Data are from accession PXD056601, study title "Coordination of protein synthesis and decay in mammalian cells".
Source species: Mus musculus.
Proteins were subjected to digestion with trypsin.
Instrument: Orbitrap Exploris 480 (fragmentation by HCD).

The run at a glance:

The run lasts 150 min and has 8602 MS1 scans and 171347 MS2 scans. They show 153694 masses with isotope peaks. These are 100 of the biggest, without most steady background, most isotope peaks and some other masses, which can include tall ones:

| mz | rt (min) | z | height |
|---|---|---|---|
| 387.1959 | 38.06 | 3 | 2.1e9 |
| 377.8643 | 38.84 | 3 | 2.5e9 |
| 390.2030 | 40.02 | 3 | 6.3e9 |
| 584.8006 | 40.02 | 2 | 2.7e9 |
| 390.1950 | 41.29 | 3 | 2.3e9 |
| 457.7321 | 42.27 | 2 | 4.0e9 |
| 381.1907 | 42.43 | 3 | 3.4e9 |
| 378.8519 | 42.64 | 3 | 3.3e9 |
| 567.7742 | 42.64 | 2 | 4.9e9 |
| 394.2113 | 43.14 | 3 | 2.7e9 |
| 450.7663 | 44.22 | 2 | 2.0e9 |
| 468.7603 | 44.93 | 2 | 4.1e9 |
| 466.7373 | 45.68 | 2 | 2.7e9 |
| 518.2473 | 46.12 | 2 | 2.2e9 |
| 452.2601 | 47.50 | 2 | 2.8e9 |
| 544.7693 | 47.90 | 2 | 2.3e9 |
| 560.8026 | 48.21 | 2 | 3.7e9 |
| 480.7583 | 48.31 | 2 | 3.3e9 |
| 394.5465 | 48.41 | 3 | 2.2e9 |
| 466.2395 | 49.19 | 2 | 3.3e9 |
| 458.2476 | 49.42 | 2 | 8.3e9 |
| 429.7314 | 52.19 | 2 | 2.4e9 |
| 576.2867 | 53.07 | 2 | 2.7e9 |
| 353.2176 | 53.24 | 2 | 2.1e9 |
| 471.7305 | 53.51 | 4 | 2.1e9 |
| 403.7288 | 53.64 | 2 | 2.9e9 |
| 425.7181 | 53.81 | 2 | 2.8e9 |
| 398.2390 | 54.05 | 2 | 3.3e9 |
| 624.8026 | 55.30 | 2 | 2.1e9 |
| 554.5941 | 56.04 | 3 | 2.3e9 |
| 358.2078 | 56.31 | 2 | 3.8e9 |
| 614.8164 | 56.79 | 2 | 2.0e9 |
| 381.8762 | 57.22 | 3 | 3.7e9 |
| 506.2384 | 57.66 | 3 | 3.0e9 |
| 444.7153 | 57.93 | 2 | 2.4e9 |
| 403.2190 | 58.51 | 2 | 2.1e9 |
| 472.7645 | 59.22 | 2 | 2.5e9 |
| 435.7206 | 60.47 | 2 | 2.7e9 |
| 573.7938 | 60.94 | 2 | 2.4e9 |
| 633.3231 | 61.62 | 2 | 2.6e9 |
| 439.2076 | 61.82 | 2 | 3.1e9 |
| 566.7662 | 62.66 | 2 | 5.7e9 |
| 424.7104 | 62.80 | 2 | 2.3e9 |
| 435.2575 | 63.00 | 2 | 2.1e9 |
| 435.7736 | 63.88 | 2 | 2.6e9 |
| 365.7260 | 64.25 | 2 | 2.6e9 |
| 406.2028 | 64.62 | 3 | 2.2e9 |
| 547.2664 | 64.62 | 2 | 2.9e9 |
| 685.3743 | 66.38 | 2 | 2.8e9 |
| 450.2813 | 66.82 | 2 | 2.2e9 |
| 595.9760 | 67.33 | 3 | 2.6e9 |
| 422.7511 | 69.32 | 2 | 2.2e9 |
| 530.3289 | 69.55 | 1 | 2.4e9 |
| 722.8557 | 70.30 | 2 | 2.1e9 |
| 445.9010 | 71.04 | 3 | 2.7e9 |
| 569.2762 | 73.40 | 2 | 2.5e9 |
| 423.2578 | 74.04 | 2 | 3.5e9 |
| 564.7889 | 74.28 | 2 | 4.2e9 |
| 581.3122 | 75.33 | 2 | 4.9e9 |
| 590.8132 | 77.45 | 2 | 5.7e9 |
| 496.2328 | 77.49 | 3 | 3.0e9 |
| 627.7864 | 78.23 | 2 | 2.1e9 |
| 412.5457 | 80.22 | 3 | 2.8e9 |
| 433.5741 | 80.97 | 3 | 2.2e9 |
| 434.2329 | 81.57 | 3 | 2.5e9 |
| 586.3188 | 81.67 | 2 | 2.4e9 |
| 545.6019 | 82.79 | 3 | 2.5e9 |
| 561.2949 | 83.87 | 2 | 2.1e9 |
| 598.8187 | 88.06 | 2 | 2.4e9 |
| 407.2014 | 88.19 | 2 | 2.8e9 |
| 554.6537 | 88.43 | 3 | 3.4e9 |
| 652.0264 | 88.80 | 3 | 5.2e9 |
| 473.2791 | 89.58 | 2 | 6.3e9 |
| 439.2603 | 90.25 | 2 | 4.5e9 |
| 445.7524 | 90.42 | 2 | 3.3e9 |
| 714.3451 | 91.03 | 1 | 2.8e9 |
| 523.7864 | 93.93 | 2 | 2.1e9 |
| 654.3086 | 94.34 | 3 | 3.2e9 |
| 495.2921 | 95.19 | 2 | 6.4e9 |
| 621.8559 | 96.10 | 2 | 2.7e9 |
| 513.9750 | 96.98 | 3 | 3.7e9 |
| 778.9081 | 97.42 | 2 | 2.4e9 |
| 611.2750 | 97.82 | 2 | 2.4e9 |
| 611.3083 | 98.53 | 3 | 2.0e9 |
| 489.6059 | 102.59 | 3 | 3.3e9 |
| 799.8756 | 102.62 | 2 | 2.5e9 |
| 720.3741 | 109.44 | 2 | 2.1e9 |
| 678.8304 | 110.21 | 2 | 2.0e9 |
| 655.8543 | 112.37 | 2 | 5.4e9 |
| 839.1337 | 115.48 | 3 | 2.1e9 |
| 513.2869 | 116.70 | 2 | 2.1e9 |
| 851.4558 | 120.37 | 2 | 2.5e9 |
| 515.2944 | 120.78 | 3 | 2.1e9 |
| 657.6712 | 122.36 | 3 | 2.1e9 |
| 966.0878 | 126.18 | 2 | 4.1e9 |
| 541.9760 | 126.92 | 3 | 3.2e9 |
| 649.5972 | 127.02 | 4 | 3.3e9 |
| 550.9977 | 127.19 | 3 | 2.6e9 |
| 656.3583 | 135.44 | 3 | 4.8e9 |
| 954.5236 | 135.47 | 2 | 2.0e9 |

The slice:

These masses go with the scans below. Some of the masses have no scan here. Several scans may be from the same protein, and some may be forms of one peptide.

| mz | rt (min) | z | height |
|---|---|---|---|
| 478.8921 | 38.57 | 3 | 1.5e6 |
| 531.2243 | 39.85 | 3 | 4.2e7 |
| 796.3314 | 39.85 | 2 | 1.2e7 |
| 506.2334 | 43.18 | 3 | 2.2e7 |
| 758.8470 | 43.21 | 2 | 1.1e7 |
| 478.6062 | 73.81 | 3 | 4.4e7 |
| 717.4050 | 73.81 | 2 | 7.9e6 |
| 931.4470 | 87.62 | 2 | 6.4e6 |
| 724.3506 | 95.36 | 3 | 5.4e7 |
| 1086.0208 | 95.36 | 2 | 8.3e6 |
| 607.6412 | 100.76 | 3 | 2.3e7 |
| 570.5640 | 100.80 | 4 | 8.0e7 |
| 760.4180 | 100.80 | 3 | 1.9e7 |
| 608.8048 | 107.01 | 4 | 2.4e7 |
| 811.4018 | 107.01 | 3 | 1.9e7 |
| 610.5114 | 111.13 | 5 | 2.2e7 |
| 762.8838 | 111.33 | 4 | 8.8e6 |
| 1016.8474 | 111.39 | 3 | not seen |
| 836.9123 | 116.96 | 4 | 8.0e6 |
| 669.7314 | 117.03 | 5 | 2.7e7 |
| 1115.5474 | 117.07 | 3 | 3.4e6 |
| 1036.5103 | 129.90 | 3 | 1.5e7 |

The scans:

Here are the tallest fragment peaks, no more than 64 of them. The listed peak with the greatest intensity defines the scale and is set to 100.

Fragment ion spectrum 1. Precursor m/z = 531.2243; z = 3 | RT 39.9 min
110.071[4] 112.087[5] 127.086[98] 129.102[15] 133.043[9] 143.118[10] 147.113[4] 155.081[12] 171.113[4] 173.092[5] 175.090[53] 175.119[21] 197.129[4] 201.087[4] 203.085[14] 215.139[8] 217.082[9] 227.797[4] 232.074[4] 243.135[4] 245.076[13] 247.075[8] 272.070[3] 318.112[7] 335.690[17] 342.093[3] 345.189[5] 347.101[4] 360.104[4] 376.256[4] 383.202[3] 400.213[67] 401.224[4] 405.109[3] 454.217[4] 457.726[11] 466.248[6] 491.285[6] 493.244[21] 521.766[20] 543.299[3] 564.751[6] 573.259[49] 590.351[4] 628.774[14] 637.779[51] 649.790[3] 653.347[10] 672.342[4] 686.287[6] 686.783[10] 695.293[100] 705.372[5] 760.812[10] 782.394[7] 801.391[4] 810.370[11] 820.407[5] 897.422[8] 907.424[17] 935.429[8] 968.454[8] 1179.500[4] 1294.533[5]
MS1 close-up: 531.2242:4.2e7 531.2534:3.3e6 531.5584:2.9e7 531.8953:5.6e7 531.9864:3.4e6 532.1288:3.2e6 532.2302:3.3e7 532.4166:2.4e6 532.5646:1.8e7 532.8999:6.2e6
Interpretation: AMDEC(+57.02)ADEGGRPQR
Est. probability: 99%
Protein: Laminin subunit gamma-1 (Lamc1, P02468)
Labelled peaks:
112.087	R-NH3 immonium
133.043	C(cam) immonium
175.090	a2+
175.119	y1+
203.085	b2+
217.082	int DE-CO
232.074	int C(+57.02)A
245.076	int DE
247.075	int MD
318.112	b3+
335.690	y6++
347.101	int C(+57.02)AD
383.202	y3-NH3+
400.213	y7++
405.109	int DEC(+57.02)
457.726	y8++
493.244	y9++
564.751	y10-NH3++
573.259	y10++
628.774	y11-H2O++
637.779	y11++
653.347	y6-NH3+
686.287	y12-H2O++
686.783	y12-NH3++
695.293	y12++
760.812	y13++
782.394	y7-NH3+
897.422	y8-NH3+
968.454	y9-NH3+

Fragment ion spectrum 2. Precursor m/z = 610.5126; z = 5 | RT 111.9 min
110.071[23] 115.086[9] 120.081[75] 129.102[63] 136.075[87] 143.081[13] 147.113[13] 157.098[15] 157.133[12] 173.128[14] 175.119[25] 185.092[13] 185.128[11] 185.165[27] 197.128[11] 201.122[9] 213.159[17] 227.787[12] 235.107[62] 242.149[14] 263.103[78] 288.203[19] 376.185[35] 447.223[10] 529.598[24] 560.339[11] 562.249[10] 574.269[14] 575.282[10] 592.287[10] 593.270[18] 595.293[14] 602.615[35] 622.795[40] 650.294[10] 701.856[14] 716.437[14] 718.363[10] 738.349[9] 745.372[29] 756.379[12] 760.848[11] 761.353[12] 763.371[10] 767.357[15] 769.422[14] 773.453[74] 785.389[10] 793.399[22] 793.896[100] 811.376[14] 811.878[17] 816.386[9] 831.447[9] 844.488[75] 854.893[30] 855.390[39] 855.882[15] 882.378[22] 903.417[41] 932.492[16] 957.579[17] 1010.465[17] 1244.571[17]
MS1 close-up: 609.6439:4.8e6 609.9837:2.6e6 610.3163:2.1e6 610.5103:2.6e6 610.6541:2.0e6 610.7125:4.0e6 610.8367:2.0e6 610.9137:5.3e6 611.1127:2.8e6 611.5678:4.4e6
Interpretation: FKLPPGEYVLVPSTFEPHKDGDFC(+57.02)IR
Est. probability: 98%
Protein: Calpain-2 catalytic subunit (Capn2, O08529)
Labelled peaks:
110.071	H immonium
120.081	F immonium
136.075	Y immonium
175.119	y1+
288.203	y2+
562.249	int PSTFE
574.269	y9++
602.615	y15+++
622.795	y10++
650.294	int PHKDGD
760.848	y12++
761.353	y12++ M+1
767.357	y6+
769.422	b7+
811.376	y13++
811.878	y13++ M+1
854.893	y14++
855.390	y14++ M+1
882.378	y7+
903.417	y15++
932.492	b8+
1010.465	y8+
1244.571	y10+

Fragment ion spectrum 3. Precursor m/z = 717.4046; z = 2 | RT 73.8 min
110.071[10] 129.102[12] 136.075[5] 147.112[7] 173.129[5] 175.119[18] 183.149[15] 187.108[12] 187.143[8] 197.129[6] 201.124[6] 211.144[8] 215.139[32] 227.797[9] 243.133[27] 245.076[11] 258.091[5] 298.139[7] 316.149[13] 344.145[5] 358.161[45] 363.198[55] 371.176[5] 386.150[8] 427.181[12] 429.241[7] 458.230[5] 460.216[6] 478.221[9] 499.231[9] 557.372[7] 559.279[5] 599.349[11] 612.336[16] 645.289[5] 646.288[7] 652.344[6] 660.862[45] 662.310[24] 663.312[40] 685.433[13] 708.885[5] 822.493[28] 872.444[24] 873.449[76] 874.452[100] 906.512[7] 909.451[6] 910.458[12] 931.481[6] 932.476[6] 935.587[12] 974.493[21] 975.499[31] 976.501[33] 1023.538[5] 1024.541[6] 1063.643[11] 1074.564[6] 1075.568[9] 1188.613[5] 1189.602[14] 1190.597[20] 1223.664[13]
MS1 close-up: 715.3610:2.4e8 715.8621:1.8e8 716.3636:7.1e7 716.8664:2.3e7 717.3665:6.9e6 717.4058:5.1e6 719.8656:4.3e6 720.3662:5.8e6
Interpretation: LPC(+57.02)QLHQVIVAR
Est. probability: 99%
Protein: Calpain-2 catalytic subunit (Capn2, O08529)
Labelled peaks:
110.071	H immonium
175.119	y1+
183.149	a2+
211.144	b2+
371.176	b3+
386.150	int PC(+57.02)Q
499.231	b4+
557.372	y5+
612.336	y10++
652.344	y11-NH3++
660.862	y11++
685.433	y6+
708.885	prec-NH3++
822.493	y7+
935.587	y8+
976.501	b8+
1063.643	y9+
1223.664	y10+

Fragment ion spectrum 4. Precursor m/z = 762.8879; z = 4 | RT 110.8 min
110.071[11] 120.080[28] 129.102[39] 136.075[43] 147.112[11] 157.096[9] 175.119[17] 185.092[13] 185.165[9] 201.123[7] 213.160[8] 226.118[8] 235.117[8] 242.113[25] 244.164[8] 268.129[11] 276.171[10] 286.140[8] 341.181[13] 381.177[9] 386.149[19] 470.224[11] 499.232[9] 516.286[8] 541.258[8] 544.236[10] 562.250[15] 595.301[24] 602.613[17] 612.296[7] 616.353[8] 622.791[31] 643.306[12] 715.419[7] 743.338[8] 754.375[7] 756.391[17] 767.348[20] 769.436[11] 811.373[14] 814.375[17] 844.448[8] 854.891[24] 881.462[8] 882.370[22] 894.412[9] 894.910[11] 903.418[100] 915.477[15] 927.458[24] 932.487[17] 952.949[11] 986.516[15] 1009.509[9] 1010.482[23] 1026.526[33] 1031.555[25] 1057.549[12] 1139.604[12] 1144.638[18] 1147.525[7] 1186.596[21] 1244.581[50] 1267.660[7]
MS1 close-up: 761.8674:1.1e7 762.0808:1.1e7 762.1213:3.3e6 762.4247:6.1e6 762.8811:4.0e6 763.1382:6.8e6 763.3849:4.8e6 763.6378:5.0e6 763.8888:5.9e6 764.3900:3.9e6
Same neutral mass as scan 2, at another charge. The peaks in common include scan 2's y7+, y8+, y10+, y10++, y13++, y14++, y15++ and y15+++.
Interpretation: FKLPPGEYVLVPSTFEPHKDGDFC(+57.02)IR
Est. probability: 98%
Protein: Calpain-2 catalytic subunit (Capn2, O08529)
Labelled peaks:
110.071	H immonium
120.080	F immonium
136.075	Y immonium
157.096	int PS-CO
175.119	y1+
185.092	int PS
185.165	int VL-CO
213.160	int VL
235.117	int PH
268.129	int PST-H2O
276.171	b2+
286.140	int PST
381.177	int PPGE
516.286	b9++
541.258	y13+++
544.236	int PPGEY
562.250	int PSTFE
595.301	y4+
602.613	y15+++
622.791	y10++
643.306	int PPGEYV
767.348	y6+
811.373	y13++
854.891	y14++
882.370	y7+
894.412	y15-H2O++
894.910	y15-NH3++
903.418	y15++
932.487	b8+
952.949	y16++
1010.482	y8+
1031.555	b9+
1144.638	b10+
1147.525	y9+
1244.581	y10+

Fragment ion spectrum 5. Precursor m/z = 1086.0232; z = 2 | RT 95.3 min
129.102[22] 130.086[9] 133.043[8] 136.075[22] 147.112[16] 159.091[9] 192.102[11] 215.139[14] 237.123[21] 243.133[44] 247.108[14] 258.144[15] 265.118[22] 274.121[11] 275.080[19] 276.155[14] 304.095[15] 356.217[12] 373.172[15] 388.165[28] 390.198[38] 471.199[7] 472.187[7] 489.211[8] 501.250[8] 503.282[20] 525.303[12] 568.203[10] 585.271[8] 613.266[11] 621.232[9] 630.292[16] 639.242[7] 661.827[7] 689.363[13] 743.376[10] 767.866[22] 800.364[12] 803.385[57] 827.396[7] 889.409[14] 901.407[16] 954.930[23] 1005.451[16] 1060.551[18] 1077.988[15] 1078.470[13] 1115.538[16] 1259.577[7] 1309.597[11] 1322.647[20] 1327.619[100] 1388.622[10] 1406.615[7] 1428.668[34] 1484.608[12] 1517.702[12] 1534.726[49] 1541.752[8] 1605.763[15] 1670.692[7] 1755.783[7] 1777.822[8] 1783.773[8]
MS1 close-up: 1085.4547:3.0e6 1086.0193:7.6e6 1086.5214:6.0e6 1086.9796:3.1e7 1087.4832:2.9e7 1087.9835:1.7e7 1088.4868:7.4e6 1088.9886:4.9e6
Interpretation: LEIC(+57.02)NLTPDTLTC(+57.02)DSYKK
Est. probability: 99%
Protein: Calpain-2 catalytic subunit (Capn2, O08529)
Labelled peaks:
129.102	y1-H2O+
130.086	y1-NH3+
133.043	C(cam) immonium
136.075	Y immonium
147.112	y1+
215.139	a2+
243.133	b2+
356.217	b3+
388.165	int IC(+57.02)N
489.211	int C(+57.02)NLT
501.250	int IC(+57.02)NL
525.303	y4+
613.266	b5-NH3+
630.292	b5+
743.376	b6+
800.364	y6+
827.396	b7-NH3+
901.407	y7+
1115.538	y9+
1309.597	y11-H2O+
1327.619	y11+
1428.668	y12+
1541.752	y13+
Apparently also in the isolation window: YTMGDAPDFDRSQWLNEK (2+, m/z 1086.98): b2+ 265.118, y2+ 276.155, y3+ 390.198, y4+ 503.282, b5+ 568.203, b6+ 639.242, y5+ 689.363, y8+ 1060.551, y10+ 1322.647, b13+ 1484.608, y12+ 1534.726, y13+ 1605.763, b14+ 1670.692, y15+ 1777.822, b15+ 1783.773

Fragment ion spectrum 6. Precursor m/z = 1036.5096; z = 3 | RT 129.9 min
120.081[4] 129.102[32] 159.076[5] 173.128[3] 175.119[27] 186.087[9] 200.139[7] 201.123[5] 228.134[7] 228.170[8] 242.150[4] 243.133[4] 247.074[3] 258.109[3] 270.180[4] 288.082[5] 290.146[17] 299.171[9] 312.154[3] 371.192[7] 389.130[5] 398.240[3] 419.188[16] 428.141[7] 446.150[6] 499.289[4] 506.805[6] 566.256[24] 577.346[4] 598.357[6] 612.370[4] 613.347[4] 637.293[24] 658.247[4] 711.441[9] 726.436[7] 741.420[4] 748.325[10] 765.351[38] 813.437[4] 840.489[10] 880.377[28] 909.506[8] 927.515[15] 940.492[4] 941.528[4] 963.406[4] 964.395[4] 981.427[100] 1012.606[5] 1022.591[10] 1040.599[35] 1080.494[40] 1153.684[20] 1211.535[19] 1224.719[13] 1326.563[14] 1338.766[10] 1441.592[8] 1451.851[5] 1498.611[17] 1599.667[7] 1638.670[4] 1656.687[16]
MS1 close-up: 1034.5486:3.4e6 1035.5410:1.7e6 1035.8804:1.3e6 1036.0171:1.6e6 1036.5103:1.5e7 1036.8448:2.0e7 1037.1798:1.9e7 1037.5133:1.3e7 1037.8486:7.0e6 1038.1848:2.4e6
Interpretation: VKLQELESLIANLGTGDDMVTDQAFEDR
Est. probability: 99%
Protein: Laminin subunit gamma-1 (Lamc1, P02468)
Labelled peaks:
120.081	F immonium
159.076	int GT
173.128	int SL-CO
175.119	y1+
186.087	int AN
200.139	int NL-CO
201.123	int SL
228.134	int NL
228.170	b2+
242.150	int LQ
243.133	int EL
247.074	int DM
258.109	int QE
288.082	int GDD
290.146	y2+
299.171	int IAN
371.192	int LQE
389.130	int TGDD
419.188	y3+
499.289	int KLQE
566.256	y4+
577.346	b10++
598.357	b5+
637.293	y5+
711.441	b6+
748.325	y6-NH3+
765.351	y6+
840.489	b7+
880.377	y7+
909.506	b8-H2O+
927.515	b8+
940.492	b18-NH3++
963.406	y8-H2O+
964.395	y8-NH3+
981.427	y8+
1012.606	a9+
1022.591	b9-H2O+
1040.599	b9+
1080.494	y9+
1153.684	b10+
1211.535	y10+
1224.719	b11+
1326.563	y11+
1338.766	b12+
1441.592	y12+
1451.851	b13+
1498.611	y13+
1599.667	y14+
1638.670	y15-H2O+
1656.687	y15+

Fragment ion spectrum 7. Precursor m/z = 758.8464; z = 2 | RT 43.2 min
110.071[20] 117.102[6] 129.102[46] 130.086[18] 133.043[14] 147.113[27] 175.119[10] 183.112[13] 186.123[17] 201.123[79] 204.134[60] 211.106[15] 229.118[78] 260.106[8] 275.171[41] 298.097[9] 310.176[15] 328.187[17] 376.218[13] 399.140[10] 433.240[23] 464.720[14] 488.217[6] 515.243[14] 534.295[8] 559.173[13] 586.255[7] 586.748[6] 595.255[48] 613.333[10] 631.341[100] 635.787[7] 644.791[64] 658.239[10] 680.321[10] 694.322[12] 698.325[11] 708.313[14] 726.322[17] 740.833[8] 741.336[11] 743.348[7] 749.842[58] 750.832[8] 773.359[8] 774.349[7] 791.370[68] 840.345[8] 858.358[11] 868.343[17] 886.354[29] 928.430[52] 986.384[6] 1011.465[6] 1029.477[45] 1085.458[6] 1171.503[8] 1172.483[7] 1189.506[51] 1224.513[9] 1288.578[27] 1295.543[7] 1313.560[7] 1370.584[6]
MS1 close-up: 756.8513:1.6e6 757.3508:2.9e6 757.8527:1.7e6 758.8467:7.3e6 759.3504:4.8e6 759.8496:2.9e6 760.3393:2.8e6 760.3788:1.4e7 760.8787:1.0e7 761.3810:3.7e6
Interpretation: EVVC(+57.02)THC(+57.02)PTGTAGK
Est. probability: 99%
Protein: Laminin subunit gamma-1 (Lamc1, P02468)
Labelled peaks:
110.071	H immonium
129.102	y1-H2O+
130.086	y1-NH3+
133.043	C(cam) immonium
147.113	y1+
186.123	y2-H2O+
201.123	a2+
204.134	y2+
211.106	b2-H2O+
229.118	b2+
260.106	int VC(+57.02)
275.171	y3+
298.097	int HC(+57.02)
310.176	b3-H2O+
328.187	b3+
376.218	y4+
433.240	y5+
464.720	y9++
488.217	b4+
515.243	y10++
559.173	int C(+57.02)THC(+57.02)
586.255	y11-H2O++
586.748	y11-NH3++
595.255	y11++
613.333	y7-H2O+
631.341	y7+
635.787	y12-H2O++
644.791	y12++
694.322	y13++
698.325	a6+
708.313	b6-H2O+
726.322	b6+
749.842	prec-H2O++
773.359	y8-H2O+
774.349	y8-NH3+
791.370	y8+
858.358	a7+
868.343	b7-H2O+
886.354	b7+
928.430	y9+
1011.465	y10-H2O+
1029.477	y10+
1171.503	y11-H2O+
1172.483	y11-NH3+
1189.506	y11+
1224.513	b11-H2O+
1288.578	y12+
1295.543	b12-H2O+
1313.560	b12+
1370.584	b13+

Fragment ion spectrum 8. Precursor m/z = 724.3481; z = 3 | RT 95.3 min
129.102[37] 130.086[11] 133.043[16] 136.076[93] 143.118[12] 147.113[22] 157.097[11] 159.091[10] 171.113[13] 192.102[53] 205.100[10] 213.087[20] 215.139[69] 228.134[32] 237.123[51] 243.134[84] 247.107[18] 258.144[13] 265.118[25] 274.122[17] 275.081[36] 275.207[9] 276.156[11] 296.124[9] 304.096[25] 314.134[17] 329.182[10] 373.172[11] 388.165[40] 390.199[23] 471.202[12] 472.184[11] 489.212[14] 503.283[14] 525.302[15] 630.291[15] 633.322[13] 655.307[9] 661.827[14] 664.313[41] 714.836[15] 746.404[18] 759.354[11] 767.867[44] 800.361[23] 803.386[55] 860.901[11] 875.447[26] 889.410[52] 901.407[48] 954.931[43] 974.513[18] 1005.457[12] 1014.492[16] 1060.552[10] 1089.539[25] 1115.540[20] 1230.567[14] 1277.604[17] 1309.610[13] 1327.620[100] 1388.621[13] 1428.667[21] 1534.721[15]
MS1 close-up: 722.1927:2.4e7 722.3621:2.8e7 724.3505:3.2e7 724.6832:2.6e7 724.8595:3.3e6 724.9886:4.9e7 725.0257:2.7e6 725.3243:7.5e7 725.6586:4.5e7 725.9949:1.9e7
The same neutral mass as scan 5, in a different charge state and at about the same time. Shared peaks include that scan's b5+, y1+, y4+, y6+, y7+, y9+, y11+ and y12+.
Interpretation: LEIC(+57.02)NLTPDTLTC(+57.02)DSYKK
Est. probability: 99%
Protein: Calpain-2 catalytic subunit (Capn2, O08529)
Labelled peaks:
129.102	y1-H2O+
130.086	y1-NH3+
133.043	C(cam) immonium
136.076	Y immonium
147.113	y1+
215.139	a2+
243.134	b2+
275.207	y2+
296.124	int TPD-H2O
314.134	int TPD
329.182	int NLT
388.165	int IC(+57.02)N
489.212	int C(+57.02)NLT
525.302	y4+
630.291	b5+
655.307	y11-H2O++
664.313	y11++
714.836	y12++
800.361	y6+
901.407	y7+
1014.492	y8+
1115.540	y9+
1230.567	y10+
1309.610	y11-H2O+
1327.620	y11+
1428.667	y12+
Apparently also in the isolation window: VAGMDVELTVEER (2+, m/z 724.36): b2+ 171.113, b3+ 228.134, y5+ 633.322, y6+ 746.404, y7+ 875.447, y8+ 974.513, y9+ 1089.539, y11+ 1277.604

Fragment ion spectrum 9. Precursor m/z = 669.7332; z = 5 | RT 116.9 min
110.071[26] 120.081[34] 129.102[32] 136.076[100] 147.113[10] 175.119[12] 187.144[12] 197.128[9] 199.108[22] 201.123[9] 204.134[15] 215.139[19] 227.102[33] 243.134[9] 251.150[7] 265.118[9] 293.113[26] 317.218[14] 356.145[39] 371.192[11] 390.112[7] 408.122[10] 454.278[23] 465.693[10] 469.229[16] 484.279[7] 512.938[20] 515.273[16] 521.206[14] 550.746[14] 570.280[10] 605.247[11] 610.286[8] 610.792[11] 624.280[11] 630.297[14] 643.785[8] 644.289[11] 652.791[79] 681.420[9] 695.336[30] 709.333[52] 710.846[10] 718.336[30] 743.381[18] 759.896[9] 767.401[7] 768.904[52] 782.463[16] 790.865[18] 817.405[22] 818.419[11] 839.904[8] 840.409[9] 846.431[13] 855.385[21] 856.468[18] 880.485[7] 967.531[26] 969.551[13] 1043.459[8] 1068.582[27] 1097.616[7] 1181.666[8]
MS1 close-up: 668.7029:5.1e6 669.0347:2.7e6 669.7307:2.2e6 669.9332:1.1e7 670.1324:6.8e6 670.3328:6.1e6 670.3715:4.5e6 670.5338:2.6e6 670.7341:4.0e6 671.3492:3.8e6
Interpretation: KMGEDMHTIGFGIYEVPEELTGQTNIHLGK
Est. probability: 99%
Protein: Calpain-2 catalytic subunit (Capn2, O08529)
Labelled peaks:
110.071	H immonium
120.081	F immonium
129.102	y1-H2O+
136.076	Y immonium
147.113	y1+
187.144	int TI-CO
197.128	int VP
199.108	int PE-CO
204.134	y2+
215.139	int TI
227.102	int PE
251.150	int IH
265.118	int YE-CO
293.113	int YE
317.218	y3+
356.145	int PEE
454.278	y4+
465.693	b8++
469.229	int PEEL
512.938	y14+++
550.746	b10++
570.280	int PEELT
624.280	b11++
643.785	b12-H2O++
644.289	b12-H2O++ M+1
652.791	b12++
709.333	b13++
759.896	y14-H2O++
768.904	y14++
790.865	b14++
855.385	b15++
967.531	y9+
1043.459	b9+
1068.582	y10+
1181.666	y11+
Apparently also in the isolation window: LEQLLLDGPWR (2+, m/z 670.37): y1+ 175.119, b2+ 243.134, b3+ 371.192, b4+ 484.279, y4+ 515.273, y5+ 630.297, y6+ 743.381, y7+ 856.468, y8+ 969.551, y9+ 1097.616

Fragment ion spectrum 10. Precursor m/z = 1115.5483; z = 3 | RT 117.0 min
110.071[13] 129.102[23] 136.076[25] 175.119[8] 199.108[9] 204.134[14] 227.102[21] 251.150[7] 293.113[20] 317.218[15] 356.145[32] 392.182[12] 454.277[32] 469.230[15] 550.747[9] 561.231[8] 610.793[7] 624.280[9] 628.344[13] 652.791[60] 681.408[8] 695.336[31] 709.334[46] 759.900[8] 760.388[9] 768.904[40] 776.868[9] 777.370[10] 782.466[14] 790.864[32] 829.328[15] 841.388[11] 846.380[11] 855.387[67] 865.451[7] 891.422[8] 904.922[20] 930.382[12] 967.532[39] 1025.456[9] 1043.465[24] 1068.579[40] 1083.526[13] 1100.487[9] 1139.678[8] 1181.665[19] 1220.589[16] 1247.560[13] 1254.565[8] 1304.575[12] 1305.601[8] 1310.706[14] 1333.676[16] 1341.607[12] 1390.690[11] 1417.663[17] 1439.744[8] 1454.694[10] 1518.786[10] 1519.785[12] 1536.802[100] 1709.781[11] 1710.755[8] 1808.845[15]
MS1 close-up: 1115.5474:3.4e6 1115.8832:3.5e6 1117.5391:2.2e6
The same neutral mass as scan 9, in a different charge state and at about the same time. Shared peaks include that scan's b15++, y2+, y3+, y4+, y9+, y10+, y11+ and y14++.
Interpretation: KMGEDMHTIGFGIYEVPEELTGQTNIHLGK
Est. probability: 99%
Protein: Calpain-2 catalytic subunit (Capn2, O08529)
Labelled peaks:
110.071	H immonium
129.102	y1-H2O+
136.076	Y immonium
199.108	int PE-CO
204.134	y2+
227.102	int PE
251.150	int IH
293.113	int YE
317.218	y3+
356.145	int PEE
392.182	int YEV
454.277	y4+
469.230	int PEEL
550.747	b10++
561.231	b5+
624.280	b11++
652.791	b12++
681.408	y6+
709.334	b13++
759.900	y14-H2O++
760.388	y14-NH3++
768.904	y14++
790.864	b14++
829.328	b7+
846.380	b15-H2O++
855.387	b15++
904.922	b16++
930.382	b8+
967.532	y9+
1025.456	b9-H2O+
1043.465	b9+
1068.579	y10+
1100.487	b10+
1181.665	y11+
1247.560	b11+
1304.575	b12+
1310.706	y12+
1417.663	b13+
1439.744	y13+
1518.786	y14-H2O+
1519.785	y14-NH3+
1536.802	y14+
1709.781	b15+
1808.845	b16+

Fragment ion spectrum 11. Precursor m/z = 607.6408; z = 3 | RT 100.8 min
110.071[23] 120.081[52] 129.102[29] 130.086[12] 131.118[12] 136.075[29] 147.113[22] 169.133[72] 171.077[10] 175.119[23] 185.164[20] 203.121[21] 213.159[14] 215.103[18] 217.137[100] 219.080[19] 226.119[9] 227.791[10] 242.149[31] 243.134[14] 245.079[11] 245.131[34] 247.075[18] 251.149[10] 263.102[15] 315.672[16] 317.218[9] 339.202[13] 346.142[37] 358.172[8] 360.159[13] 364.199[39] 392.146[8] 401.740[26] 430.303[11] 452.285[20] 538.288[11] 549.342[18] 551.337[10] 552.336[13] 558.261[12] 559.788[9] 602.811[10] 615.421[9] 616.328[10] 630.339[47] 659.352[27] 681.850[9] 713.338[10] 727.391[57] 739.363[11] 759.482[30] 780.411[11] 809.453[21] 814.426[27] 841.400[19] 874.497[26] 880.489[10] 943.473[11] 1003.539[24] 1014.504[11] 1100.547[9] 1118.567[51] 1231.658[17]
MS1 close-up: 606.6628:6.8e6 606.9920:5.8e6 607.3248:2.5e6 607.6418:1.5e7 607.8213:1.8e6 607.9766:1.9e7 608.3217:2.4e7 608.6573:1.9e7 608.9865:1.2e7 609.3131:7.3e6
Interpretation: IMVDMLDEDGSGKLGLK
Est. probability: 99%
Protein: Calpain-2 catalytic subunit (Capn2, O08529)
Labelled peaks:
129.102	y1-H2O+
130.086	y1-NH3+
147.113	y1+
217.137	a2+
245.131	b2+
317.218	y3+
346.142	int MVD
360.159	int DML
430.303	y4+
559.788	y11++
615.421	y6+
616.328	y12++
681.850	y13++
739.363	y14++
874.497	y9+
1003.539	y10+
1100.547	y11-H2O+
1118.567	y11+
1231.658	y12+
Apparently also in the isolation window: LPGALPPYAESPPC(+57.02)VVR (3+, m/z 608.32): y1+ 175.119, b4+ 339.202, b5+ 452.285, b6+ 549.342, y5+ 630.339, y6+ 727.391, b8+ 809.453, y7+ 814.426, b9+ 880.489, y9+ 1014.504

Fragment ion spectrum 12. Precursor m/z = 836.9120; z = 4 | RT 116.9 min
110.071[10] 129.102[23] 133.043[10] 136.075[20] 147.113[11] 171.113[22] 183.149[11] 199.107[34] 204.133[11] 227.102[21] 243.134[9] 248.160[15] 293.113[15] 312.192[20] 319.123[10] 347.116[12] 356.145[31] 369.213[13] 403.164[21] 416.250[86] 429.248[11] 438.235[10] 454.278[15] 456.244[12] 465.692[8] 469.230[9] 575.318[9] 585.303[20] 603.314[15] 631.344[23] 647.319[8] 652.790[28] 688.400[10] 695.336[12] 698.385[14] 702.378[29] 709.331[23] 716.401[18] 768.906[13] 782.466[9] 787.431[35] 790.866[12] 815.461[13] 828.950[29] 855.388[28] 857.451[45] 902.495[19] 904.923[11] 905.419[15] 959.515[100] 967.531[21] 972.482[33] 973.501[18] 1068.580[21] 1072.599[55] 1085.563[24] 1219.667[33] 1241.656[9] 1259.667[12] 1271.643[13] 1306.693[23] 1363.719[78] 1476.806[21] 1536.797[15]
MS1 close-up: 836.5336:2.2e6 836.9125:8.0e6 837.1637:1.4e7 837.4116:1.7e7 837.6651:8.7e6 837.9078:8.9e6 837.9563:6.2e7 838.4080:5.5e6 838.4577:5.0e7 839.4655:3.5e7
The same neutral mass as scan 10, at another charge and at about the same time. Recurring here: that scan's b15++, b16++, y2+, y4+, y9+, y10+, y14+ and y14++.
Interpretation: KMGEDMHTIGFGIYEVPEELTGQTNIHLGK
Est. probability: 90%
Protein: Calpain-2 catalytic subunit (Capn2, O08529)
Labelled peaks:
110.071	H immonium
129.102	y1-H2O+
136.075	Y immonium
147.113	y1+
204.133	y2+
454.278	y4+
465.692	b8++
652.790	b12++
709.331	b13++
768.906	y14++
790.866	b14++
855.388	b15++
904.923	b16++
905.419	b16++ M+1
967.531	y9+
1068.580	y10+
1536.797	y14+

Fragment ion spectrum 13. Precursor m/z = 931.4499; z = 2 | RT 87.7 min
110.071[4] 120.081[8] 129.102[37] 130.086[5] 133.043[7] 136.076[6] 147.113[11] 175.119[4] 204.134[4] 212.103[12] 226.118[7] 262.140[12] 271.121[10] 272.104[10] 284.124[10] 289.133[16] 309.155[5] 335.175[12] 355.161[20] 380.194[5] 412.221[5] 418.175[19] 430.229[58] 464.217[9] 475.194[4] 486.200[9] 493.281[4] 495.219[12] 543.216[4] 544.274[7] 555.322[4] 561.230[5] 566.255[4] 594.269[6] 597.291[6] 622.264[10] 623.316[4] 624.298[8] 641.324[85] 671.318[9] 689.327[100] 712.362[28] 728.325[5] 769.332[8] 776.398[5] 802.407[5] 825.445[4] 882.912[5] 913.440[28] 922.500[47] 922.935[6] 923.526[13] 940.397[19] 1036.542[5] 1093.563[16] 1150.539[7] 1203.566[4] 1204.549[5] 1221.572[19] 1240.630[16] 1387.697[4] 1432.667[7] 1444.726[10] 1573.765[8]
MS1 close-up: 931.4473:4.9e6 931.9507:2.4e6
Interpretation: C(+57.02)KEGFFGNPLAPNPADK
Est. probability: 99%
Protein: Laminin subunit gamma-1 (Lamc1, P02468)
Labelled peaks:
120.081	F immonium
129.102	y1-H2O+
130.086	y1-NH3+
133.043	a1+
147.113	y1+
212.103	int NP
262.140	y2+
271.121	b2-H2O+
272.104	b2-NH3+
284.124	int PAD
289.133	b2+
309.155	int PNP
380.194	int APNP
412.221	y4-H2O+
418.175	b3+
430.229	y4+
475.194	b4+
495.219	int PNPAD
544.274	y5+
594.269	a5+
622.264	b5+
623.316	y6-H2O+
624.298	y6-NH3+
641.324	y6+
712.362	y7+
769.332	b6+
825.445	y8+
922.500	y9+
922.935	prec-NH3++
940.397	b8+
1036.542	y10+
1093.563	y11+
1150.539	b10+
1203.566	b11-H2O+
1204.549	b11-NH3+
1221.572	b11+
1240.630	y12+
1387.697	y13+
1432.667	b13+
1444.726	y14+
1573.765	y15+

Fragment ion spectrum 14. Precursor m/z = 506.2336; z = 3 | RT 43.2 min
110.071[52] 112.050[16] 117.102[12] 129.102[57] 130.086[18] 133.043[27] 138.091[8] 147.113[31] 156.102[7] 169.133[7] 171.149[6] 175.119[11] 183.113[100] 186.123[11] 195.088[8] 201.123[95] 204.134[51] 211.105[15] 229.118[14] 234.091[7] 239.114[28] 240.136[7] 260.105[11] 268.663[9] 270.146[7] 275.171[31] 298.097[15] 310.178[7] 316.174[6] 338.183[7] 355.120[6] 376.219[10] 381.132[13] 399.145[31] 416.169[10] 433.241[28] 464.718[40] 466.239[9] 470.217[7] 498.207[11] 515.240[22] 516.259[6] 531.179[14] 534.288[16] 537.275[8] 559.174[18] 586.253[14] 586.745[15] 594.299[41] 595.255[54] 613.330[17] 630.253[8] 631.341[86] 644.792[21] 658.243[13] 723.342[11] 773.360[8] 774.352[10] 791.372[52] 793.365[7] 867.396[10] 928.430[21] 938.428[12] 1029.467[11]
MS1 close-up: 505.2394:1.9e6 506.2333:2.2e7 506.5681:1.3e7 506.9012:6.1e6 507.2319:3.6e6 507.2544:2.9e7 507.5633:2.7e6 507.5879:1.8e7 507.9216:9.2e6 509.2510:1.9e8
Same neutral mass as scan 7, at another charge and at about the same time. Recurring here: that scan's y5+, y7+, y8+, y9+, y9++, y10++, y11++ and y12++.
Interpretation: EVVC(+57.02)THC(+57.02)PTGTAGK
Est. probability: 99%
Protein: Laminin subunit gamma-1 (Lamc1, P02468)
Labelled peaks:
110.071	H immonium
129.102	y1-H2O+
130.086	y1-NH3+
133.043	C(cam) immonium
138.091	y3++
147.113	y1+
186.123	y2-H2O+
201.123	a2+
204.134	y2+
211.105	b2-H2O+
229.118	b2+
239.114	int TH
260.105	int VC(+57.02)
275.171	y3+
298.097	int HC(+57.02)
310.178	b3-H2O+
316.174	y7++
376.219	y4+
381.132	int C(+57.02)TH-H2O
399.145	int C(+57.02)TH
433.241	y5+
464.718	y9++
515.240	y10++
534.288	y6+
559.174	int C(+57.02)THC(+57.02)
586.253	y11-H2O++
586.745	y11-NH3++
595.255	y11++
613.330	y7-H2O+
631.341	y7+
644.792	y12++
773.360	y8-H2O+
774.352	y8-NH3+
791.372	y8+
928.430	y9+

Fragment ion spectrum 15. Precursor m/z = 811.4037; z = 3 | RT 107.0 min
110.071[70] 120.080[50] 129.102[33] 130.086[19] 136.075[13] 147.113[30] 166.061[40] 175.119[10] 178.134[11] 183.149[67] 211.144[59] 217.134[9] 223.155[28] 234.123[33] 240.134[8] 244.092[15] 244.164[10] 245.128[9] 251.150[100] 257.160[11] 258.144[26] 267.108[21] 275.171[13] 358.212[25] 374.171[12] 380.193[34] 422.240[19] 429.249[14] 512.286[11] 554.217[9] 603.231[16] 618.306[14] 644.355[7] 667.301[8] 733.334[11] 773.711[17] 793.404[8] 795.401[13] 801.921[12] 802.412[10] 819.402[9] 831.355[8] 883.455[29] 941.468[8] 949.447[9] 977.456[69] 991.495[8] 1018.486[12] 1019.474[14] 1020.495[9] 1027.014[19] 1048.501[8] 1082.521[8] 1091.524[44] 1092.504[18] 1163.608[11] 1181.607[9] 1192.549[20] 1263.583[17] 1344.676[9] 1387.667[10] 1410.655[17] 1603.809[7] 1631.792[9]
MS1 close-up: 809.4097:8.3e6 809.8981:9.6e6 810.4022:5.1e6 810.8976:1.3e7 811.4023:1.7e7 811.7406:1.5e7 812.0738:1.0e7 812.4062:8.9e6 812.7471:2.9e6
Interpretation: LHEATDYPWRPALSPFEFQK
Est. probability: 99%
Protein: Laminin subunit gamma-1 (Lamc1, P02468)
Labelled peaks:
110.071	H immonium
120.080	F immonium
129.102	y1-H2O+
130.086	y1-NH3+
136.075	Y immonium
147.113	y1+
217.134	int PF-CO
223.155	a2+
245.128	int PF
251.150	b2+
257.160	y2-H2O+
258.144	y2-NH3+
267.108	int HE
275.171	y2+
374.171	int PFE
380.193	b3+
422.240	y3+
667.301	b6+
773.711	y19+++
793.404	y13-NH3++
795.401	y6+
801.921	y13++
819.402	b14++
883.455	y14++
941.468	b16++
991.495	y16++
1027.014	y17++
1082.521	y18-H2O++
1091.524	y18++
1163.608	y10+

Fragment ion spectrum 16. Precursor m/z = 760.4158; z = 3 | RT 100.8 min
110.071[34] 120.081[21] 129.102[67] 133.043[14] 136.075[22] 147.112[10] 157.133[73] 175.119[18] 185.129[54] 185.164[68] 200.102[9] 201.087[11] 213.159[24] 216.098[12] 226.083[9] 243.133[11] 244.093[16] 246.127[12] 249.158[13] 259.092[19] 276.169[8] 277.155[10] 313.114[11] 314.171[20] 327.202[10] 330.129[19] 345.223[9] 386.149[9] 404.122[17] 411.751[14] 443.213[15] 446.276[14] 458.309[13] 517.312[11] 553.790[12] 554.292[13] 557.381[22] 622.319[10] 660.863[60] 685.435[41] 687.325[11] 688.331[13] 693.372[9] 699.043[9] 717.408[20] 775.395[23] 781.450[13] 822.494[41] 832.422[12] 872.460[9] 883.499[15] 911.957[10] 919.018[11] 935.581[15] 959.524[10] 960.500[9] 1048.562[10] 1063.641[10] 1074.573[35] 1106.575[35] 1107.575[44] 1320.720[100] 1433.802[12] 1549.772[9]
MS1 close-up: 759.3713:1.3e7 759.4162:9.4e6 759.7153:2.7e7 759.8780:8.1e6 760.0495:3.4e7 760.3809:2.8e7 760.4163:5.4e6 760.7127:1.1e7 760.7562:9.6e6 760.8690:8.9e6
Relative to scan 3, this peptide measures about 845.43 Da heavier. Recurring here: scan 3's y1+, y5+, y6+, y7+, y8+, y9+ and y11++.
Interpretation: ALEEAGFKLPC(+57.02)QLHQVIVAR
Est. probability: 99%
Protein: Calpain-2 catalytic subunit (Capn2, O08529)
Labelled peaks:
110.071	H immonium
120.081	F immonium
133.043	C(cam) immonium
157.133	a2+
175.119	y1+
185.129	b2+
201.087	int EA
243.133	int LE
259.092	int EE
276.169	int FK
314.171	b3+
330.129	int EEA
345.223	y3+
386.149	int PC(+57.02)Q
411.751	y7++
443.213	b4+
446.276	int GFKL
458.309	y4+
557.381	y5+
660.863	y11++
685.435	y6+
699.043	y18+++
717.408	y12++
781.450	y13++
822.494	y7+
883.499	y15++
919.018	y16++
935.581	y8+
959.524	b9+
1063.641	y9+
1320.720	y11+
1433.802	y12+
Apparently also in the isolation window: LVNEC(+57.02)LAEELPHIHAFEQK (3+, m/z 759.71): y1+ 147.112, b2+ 213.159, b3+ 327.202, y5+ 622.319, y7+ 872.460, y9+ 1106.575

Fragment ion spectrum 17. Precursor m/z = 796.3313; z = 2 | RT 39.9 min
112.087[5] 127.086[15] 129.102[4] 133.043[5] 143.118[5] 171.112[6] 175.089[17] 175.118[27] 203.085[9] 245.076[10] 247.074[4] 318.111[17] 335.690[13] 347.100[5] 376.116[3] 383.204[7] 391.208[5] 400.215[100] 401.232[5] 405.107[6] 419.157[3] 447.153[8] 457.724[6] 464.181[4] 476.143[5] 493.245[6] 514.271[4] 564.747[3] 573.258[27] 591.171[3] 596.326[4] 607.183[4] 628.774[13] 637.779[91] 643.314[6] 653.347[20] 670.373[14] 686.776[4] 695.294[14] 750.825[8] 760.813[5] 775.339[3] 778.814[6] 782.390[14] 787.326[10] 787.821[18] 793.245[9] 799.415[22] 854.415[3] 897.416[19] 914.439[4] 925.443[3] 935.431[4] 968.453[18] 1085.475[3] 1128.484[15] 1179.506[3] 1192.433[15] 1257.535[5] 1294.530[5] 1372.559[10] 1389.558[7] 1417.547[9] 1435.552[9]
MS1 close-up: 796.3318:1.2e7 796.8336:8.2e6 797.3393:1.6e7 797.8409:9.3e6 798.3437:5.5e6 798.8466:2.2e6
Same neutral mass as scan 1, at another charge and at about the same time. The peaks in common include scan 1's y1+, y7++, y8++, y9++, y10++, y11++, y12++ and y13++.
Interpretation: AMDEC(+57.02)ADEGGRPQR
Est. probability: 99%
Protein: Laminin subunit gamma-1 (Lamc1, P02468)
Labelled peaks:
112.087	R-NH3 immonium
133.043	C(cam) immonium
175.089	a2+
175.118	y1+
203.085	b2+
245.076	int DE
247.074	int MD
318.111	b3+
347.100	int C(+57.02)AD
376.116	int MDE
383.204	y3-NH3+
391.208	y7-H2O++
400.215	y7++
405.107	int DEC(+57.02)
419.157	a4+
447.153	b4+
457.724	y8++
476.143	int DEC(+57.02)A
493.245	y9++
564.747	y10-NH3++
573.258	y10++
596.326	y5-NH3+
607.183	b5+
628.774	y11-H2O++
637.779	y11++
653.347	y6-NH3+
670.373	y6+
686.776	y12-NH3++
695.294	y12++
760.813	y13++
782.390	y7-NH3+
787.326	prec-H2O++
787.821	prec-NH3++
793.245	b7+
799.415	y7+
897.416	y8-NH3+
914.439	y8+
968.453	y9-NH3+
1128.484	y10-NH3+
1192.433	b11+
1257.535	y11-NH3+
1372.559	y12-NH3+
1389.558	a13+
1417.547	b13+

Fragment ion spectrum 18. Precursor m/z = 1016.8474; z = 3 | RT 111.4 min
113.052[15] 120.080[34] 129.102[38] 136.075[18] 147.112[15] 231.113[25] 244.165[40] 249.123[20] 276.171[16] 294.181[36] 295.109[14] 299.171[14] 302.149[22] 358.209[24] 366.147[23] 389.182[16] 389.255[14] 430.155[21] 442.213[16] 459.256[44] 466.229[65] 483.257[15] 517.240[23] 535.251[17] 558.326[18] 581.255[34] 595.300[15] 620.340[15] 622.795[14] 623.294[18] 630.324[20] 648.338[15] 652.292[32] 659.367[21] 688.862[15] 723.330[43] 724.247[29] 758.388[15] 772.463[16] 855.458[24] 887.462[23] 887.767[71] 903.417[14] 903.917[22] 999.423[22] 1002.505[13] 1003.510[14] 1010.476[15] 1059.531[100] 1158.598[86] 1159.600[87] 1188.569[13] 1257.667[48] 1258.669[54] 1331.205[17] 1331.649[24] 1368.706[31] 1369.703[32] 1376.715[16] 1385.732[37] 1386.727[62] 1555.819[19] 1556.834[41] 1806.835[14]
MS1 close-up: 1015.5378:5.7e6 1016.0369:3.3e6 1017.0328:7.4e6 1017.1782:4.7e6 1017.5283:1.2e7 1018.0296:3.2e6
Same neutral mass as scan 4, in a different charge state. The peaks in common include scan 4's b2+, y4+, y8+, y10++ and y15++.
Interpretation: FKLPPGEYVLVPSTFEPHKDGDFC(+57.02)IR
Est. probability: 60%
Next best: something else, probability 40%
Protein: Calpain-2 catalytic subunit (Capn2, O08529), if the peptide is right
Labelled peaks:
120.080	F immonium
136.075	Y immonium
276.171	b2+
389.255	b3+
595.300	y4+
622.795	y10++
623.294	y10++ M+1
903.417	y15++
903.917	y15++ M+1
1010.476	y8+

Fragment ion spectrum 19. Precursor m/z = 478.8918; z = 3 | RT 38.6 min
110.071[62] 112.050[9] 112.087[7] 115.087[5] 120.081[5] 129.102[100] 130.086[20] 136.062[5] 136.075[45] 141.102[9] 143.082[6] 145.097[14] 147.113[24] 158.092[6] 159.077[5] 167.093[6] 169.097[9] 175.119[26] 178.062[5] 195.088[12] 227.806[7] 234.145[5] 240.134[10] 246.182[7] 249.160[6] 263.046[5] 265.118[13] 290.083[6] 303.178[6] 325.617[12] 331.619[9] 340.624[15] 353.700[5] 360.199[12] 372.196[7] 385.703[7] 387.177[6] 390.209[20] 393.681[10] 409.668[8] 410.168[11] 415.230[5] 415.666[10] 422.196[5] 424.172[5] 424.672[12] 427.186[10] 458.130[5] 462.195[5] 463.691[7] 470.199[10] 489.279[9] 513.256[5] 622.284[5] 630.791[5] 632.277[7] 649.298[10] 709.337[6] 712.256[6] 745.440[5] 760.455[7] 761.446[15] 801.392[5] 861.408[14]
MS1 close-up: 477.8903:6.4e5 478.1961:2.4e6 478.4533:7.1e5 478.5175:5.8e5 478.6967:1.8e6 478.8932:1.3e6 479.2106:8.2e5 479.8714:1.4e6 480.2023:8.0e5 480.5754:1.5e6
Interpretation: GVEC(+57.02)KGDAESVQR
Est. probability: 90%
Protein: Probable methyltransferase-like protein 25 (Mettl25, Q6NXH8)
Labelled peaks:
112.087	R-NH3 immonium
129.102	a2+
158.092	y1-NH3+
175.119	y1+
303.178	y2+
489.279	y4+
861.408	y8+

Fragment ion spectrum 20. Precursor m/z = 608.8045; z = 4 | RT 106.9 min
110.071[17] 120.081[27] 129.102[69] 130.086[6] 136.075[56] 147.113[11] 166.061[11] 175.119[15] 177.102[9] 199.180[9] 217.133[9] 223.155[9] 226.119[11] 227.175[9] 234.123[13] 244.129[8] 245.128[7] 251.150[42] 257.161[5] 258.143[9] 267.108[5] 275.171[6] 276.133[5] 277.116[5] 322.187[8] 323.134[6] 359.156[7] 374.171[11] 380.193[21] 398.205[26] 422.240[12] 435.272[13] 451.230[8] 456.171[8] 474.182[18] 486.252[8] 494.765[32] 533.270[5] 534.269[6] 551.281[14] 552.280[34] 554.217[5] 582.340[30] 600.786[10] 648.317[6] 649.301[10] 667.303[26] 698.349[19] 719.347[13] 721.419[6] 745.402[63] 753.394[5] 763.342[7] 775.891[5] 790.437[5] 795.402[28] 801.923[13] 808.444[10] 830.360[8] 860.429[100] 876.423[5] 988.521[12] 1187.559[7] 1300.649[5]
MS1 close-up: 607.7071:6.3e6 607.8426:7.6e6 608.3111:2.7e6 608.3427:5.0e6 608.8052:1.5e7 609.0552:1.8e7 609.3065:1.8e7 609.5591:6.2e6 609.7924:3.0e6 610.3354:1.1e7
Same neutral mass as scan 15, in a different charge state and at about the same time. Shared peaks include scan 15's b2+, b3+, b6+, y1+, y2+, y3+, y6+ and y13++.
Interpretation: LHEATDYPWRPALSPFEFQK
Est. probability: 99%
Protein: Laminin subunit gamma-1 (Lamc1, P02468)
Labelled peaks:
110.071	H immonium
120.081	F immonium
129.102	y1-H2O+
130.086	y1-NH3+
136.075	Y immonium
147.113	y1+
217.133	int PF-CO
223.155	a2+
226.119	b4++
245.128	int PF
251.150	b2+
257.161	y2-H2O+
258.143	y2-NH3+
267.108	int HE
275.171	y2+
276.133	int FQ
277.116	int FE
374.171	int PFE
380.193	b3+
398.205	y6++
422.240	y3+
451.230	b4+
533.270	y4-H2O+
534.269	b5-H2O+
551.281	y4+
552.280	b5+
649.301	int PFEFQ
667.303	b6+
698.349	y5+
719.347	b12++
753.394	y12++
775.891	b13++
795.402	y6+
801.923	y13++
830.360	b7+

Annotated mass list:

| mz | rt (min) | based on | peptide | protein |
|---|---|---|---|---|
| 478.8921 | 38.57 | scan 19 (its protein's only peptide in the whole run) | GVEC(+57.02)KGDAESVQR | Mettl25 (rests on one peptide) |
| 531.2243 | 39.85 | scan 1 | AMDEC(+57.02)ADEGGRPQR | Lamc1 |
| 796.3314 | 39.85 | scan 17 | AMDEC(+57.02)ADEGGRPQR | Lamc1 |
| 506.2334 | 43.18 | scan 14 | EVVC(+57.02)THC(+57.02)PTGTAGK | Lamc1 |
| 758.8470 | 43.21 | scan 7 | EVVC(+57.02)THC(+57.02)PTGTAGK | Lamc1 |
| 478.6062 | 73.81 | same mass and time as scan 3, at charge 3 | LPC(+57.02)QLHQVIVAR | Capn2 |
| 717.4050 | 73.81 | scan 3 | LPC(+57.02)QLHQVIVAR | Capn2 |
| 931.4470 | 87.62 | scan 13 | C(+57.02)KEGFFGNPLAPNPADK | Lamc1 |
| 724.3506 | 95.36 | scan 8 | LEIC(+57.02)NLTPDTLTC(+57.02)DSYKK | Capn2 |
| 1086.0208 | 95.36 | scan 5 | LEIC(+57.02)NLTPDTLTC(+57.02)DSYKK | Capn2 |
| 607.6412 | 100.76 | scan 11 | IMVDMLDEDGSGKLGLK | Capn2 |
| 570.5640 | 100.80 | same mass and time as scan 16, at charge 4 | ALEEAGFKLPC(+57.02)QLHQVIVAR | Capn2 |
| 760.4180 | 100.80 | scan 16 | ALEEAGFKLPC(+57.02)QLHQVIVAR | Capn2 |
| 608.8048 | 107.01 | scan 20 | LHEATDYPWRPALSPFEFQK | Lamc1 |
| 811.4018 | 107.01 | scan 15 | LHEATDYPWRPALSPFEFQK | Lamc1 |
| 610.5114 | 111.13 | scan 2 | FKLPPGEYVLVPSTFEPHKDGDFC(+57.02)IR | Capn2 |
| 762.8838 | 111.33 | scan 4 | FKLPPGEYVLVPSTFEPHKDGDFC(+57.02)IR | Capn2 |
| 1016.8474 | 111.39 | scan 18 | FKLPPGEYVLVPSTFEPHKDGDFC(+57.02)IR (uncertain) | Capn2, if the peptide is right |
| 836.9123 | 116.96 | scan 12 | KMGEDMHTIGFGIYEVPEELTGQTNIHLGK | Capn2 |
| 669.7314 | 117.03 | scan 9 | KMGEDMHTIGFGIYEVPEELTGQTNIHLGK | Capn2 |
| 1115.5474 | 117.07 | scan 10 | KMGEDMHTIGFGIYEVPEELTGQTNIHLGK | Capn2 |
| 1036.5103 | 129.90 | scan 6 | VKLQELESLIANLGTGDDMVTDQAFEDR | Lamc1 |

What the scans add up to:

- Scans 1, 6, 7, 13, 14, 15, 17 and 20: 5 peptides of Laminin subunit gamma-1 (Lamc1, P02468). These scans cover residues 34-47, 625-644, 787-800, 862-878 and 1045-1072 of its 1607 residues.
- Scans 2, 3, 4, 5, 8, 9, 10, 11, 12 and 16: 6 peptides of Calpain-2 catalytic subunit (Capn2, O08529). These scans cover residues 338-355, 421-450, 475-500, 579-595 and 630-649 of its 700 residues. Scan 18 may belong here too.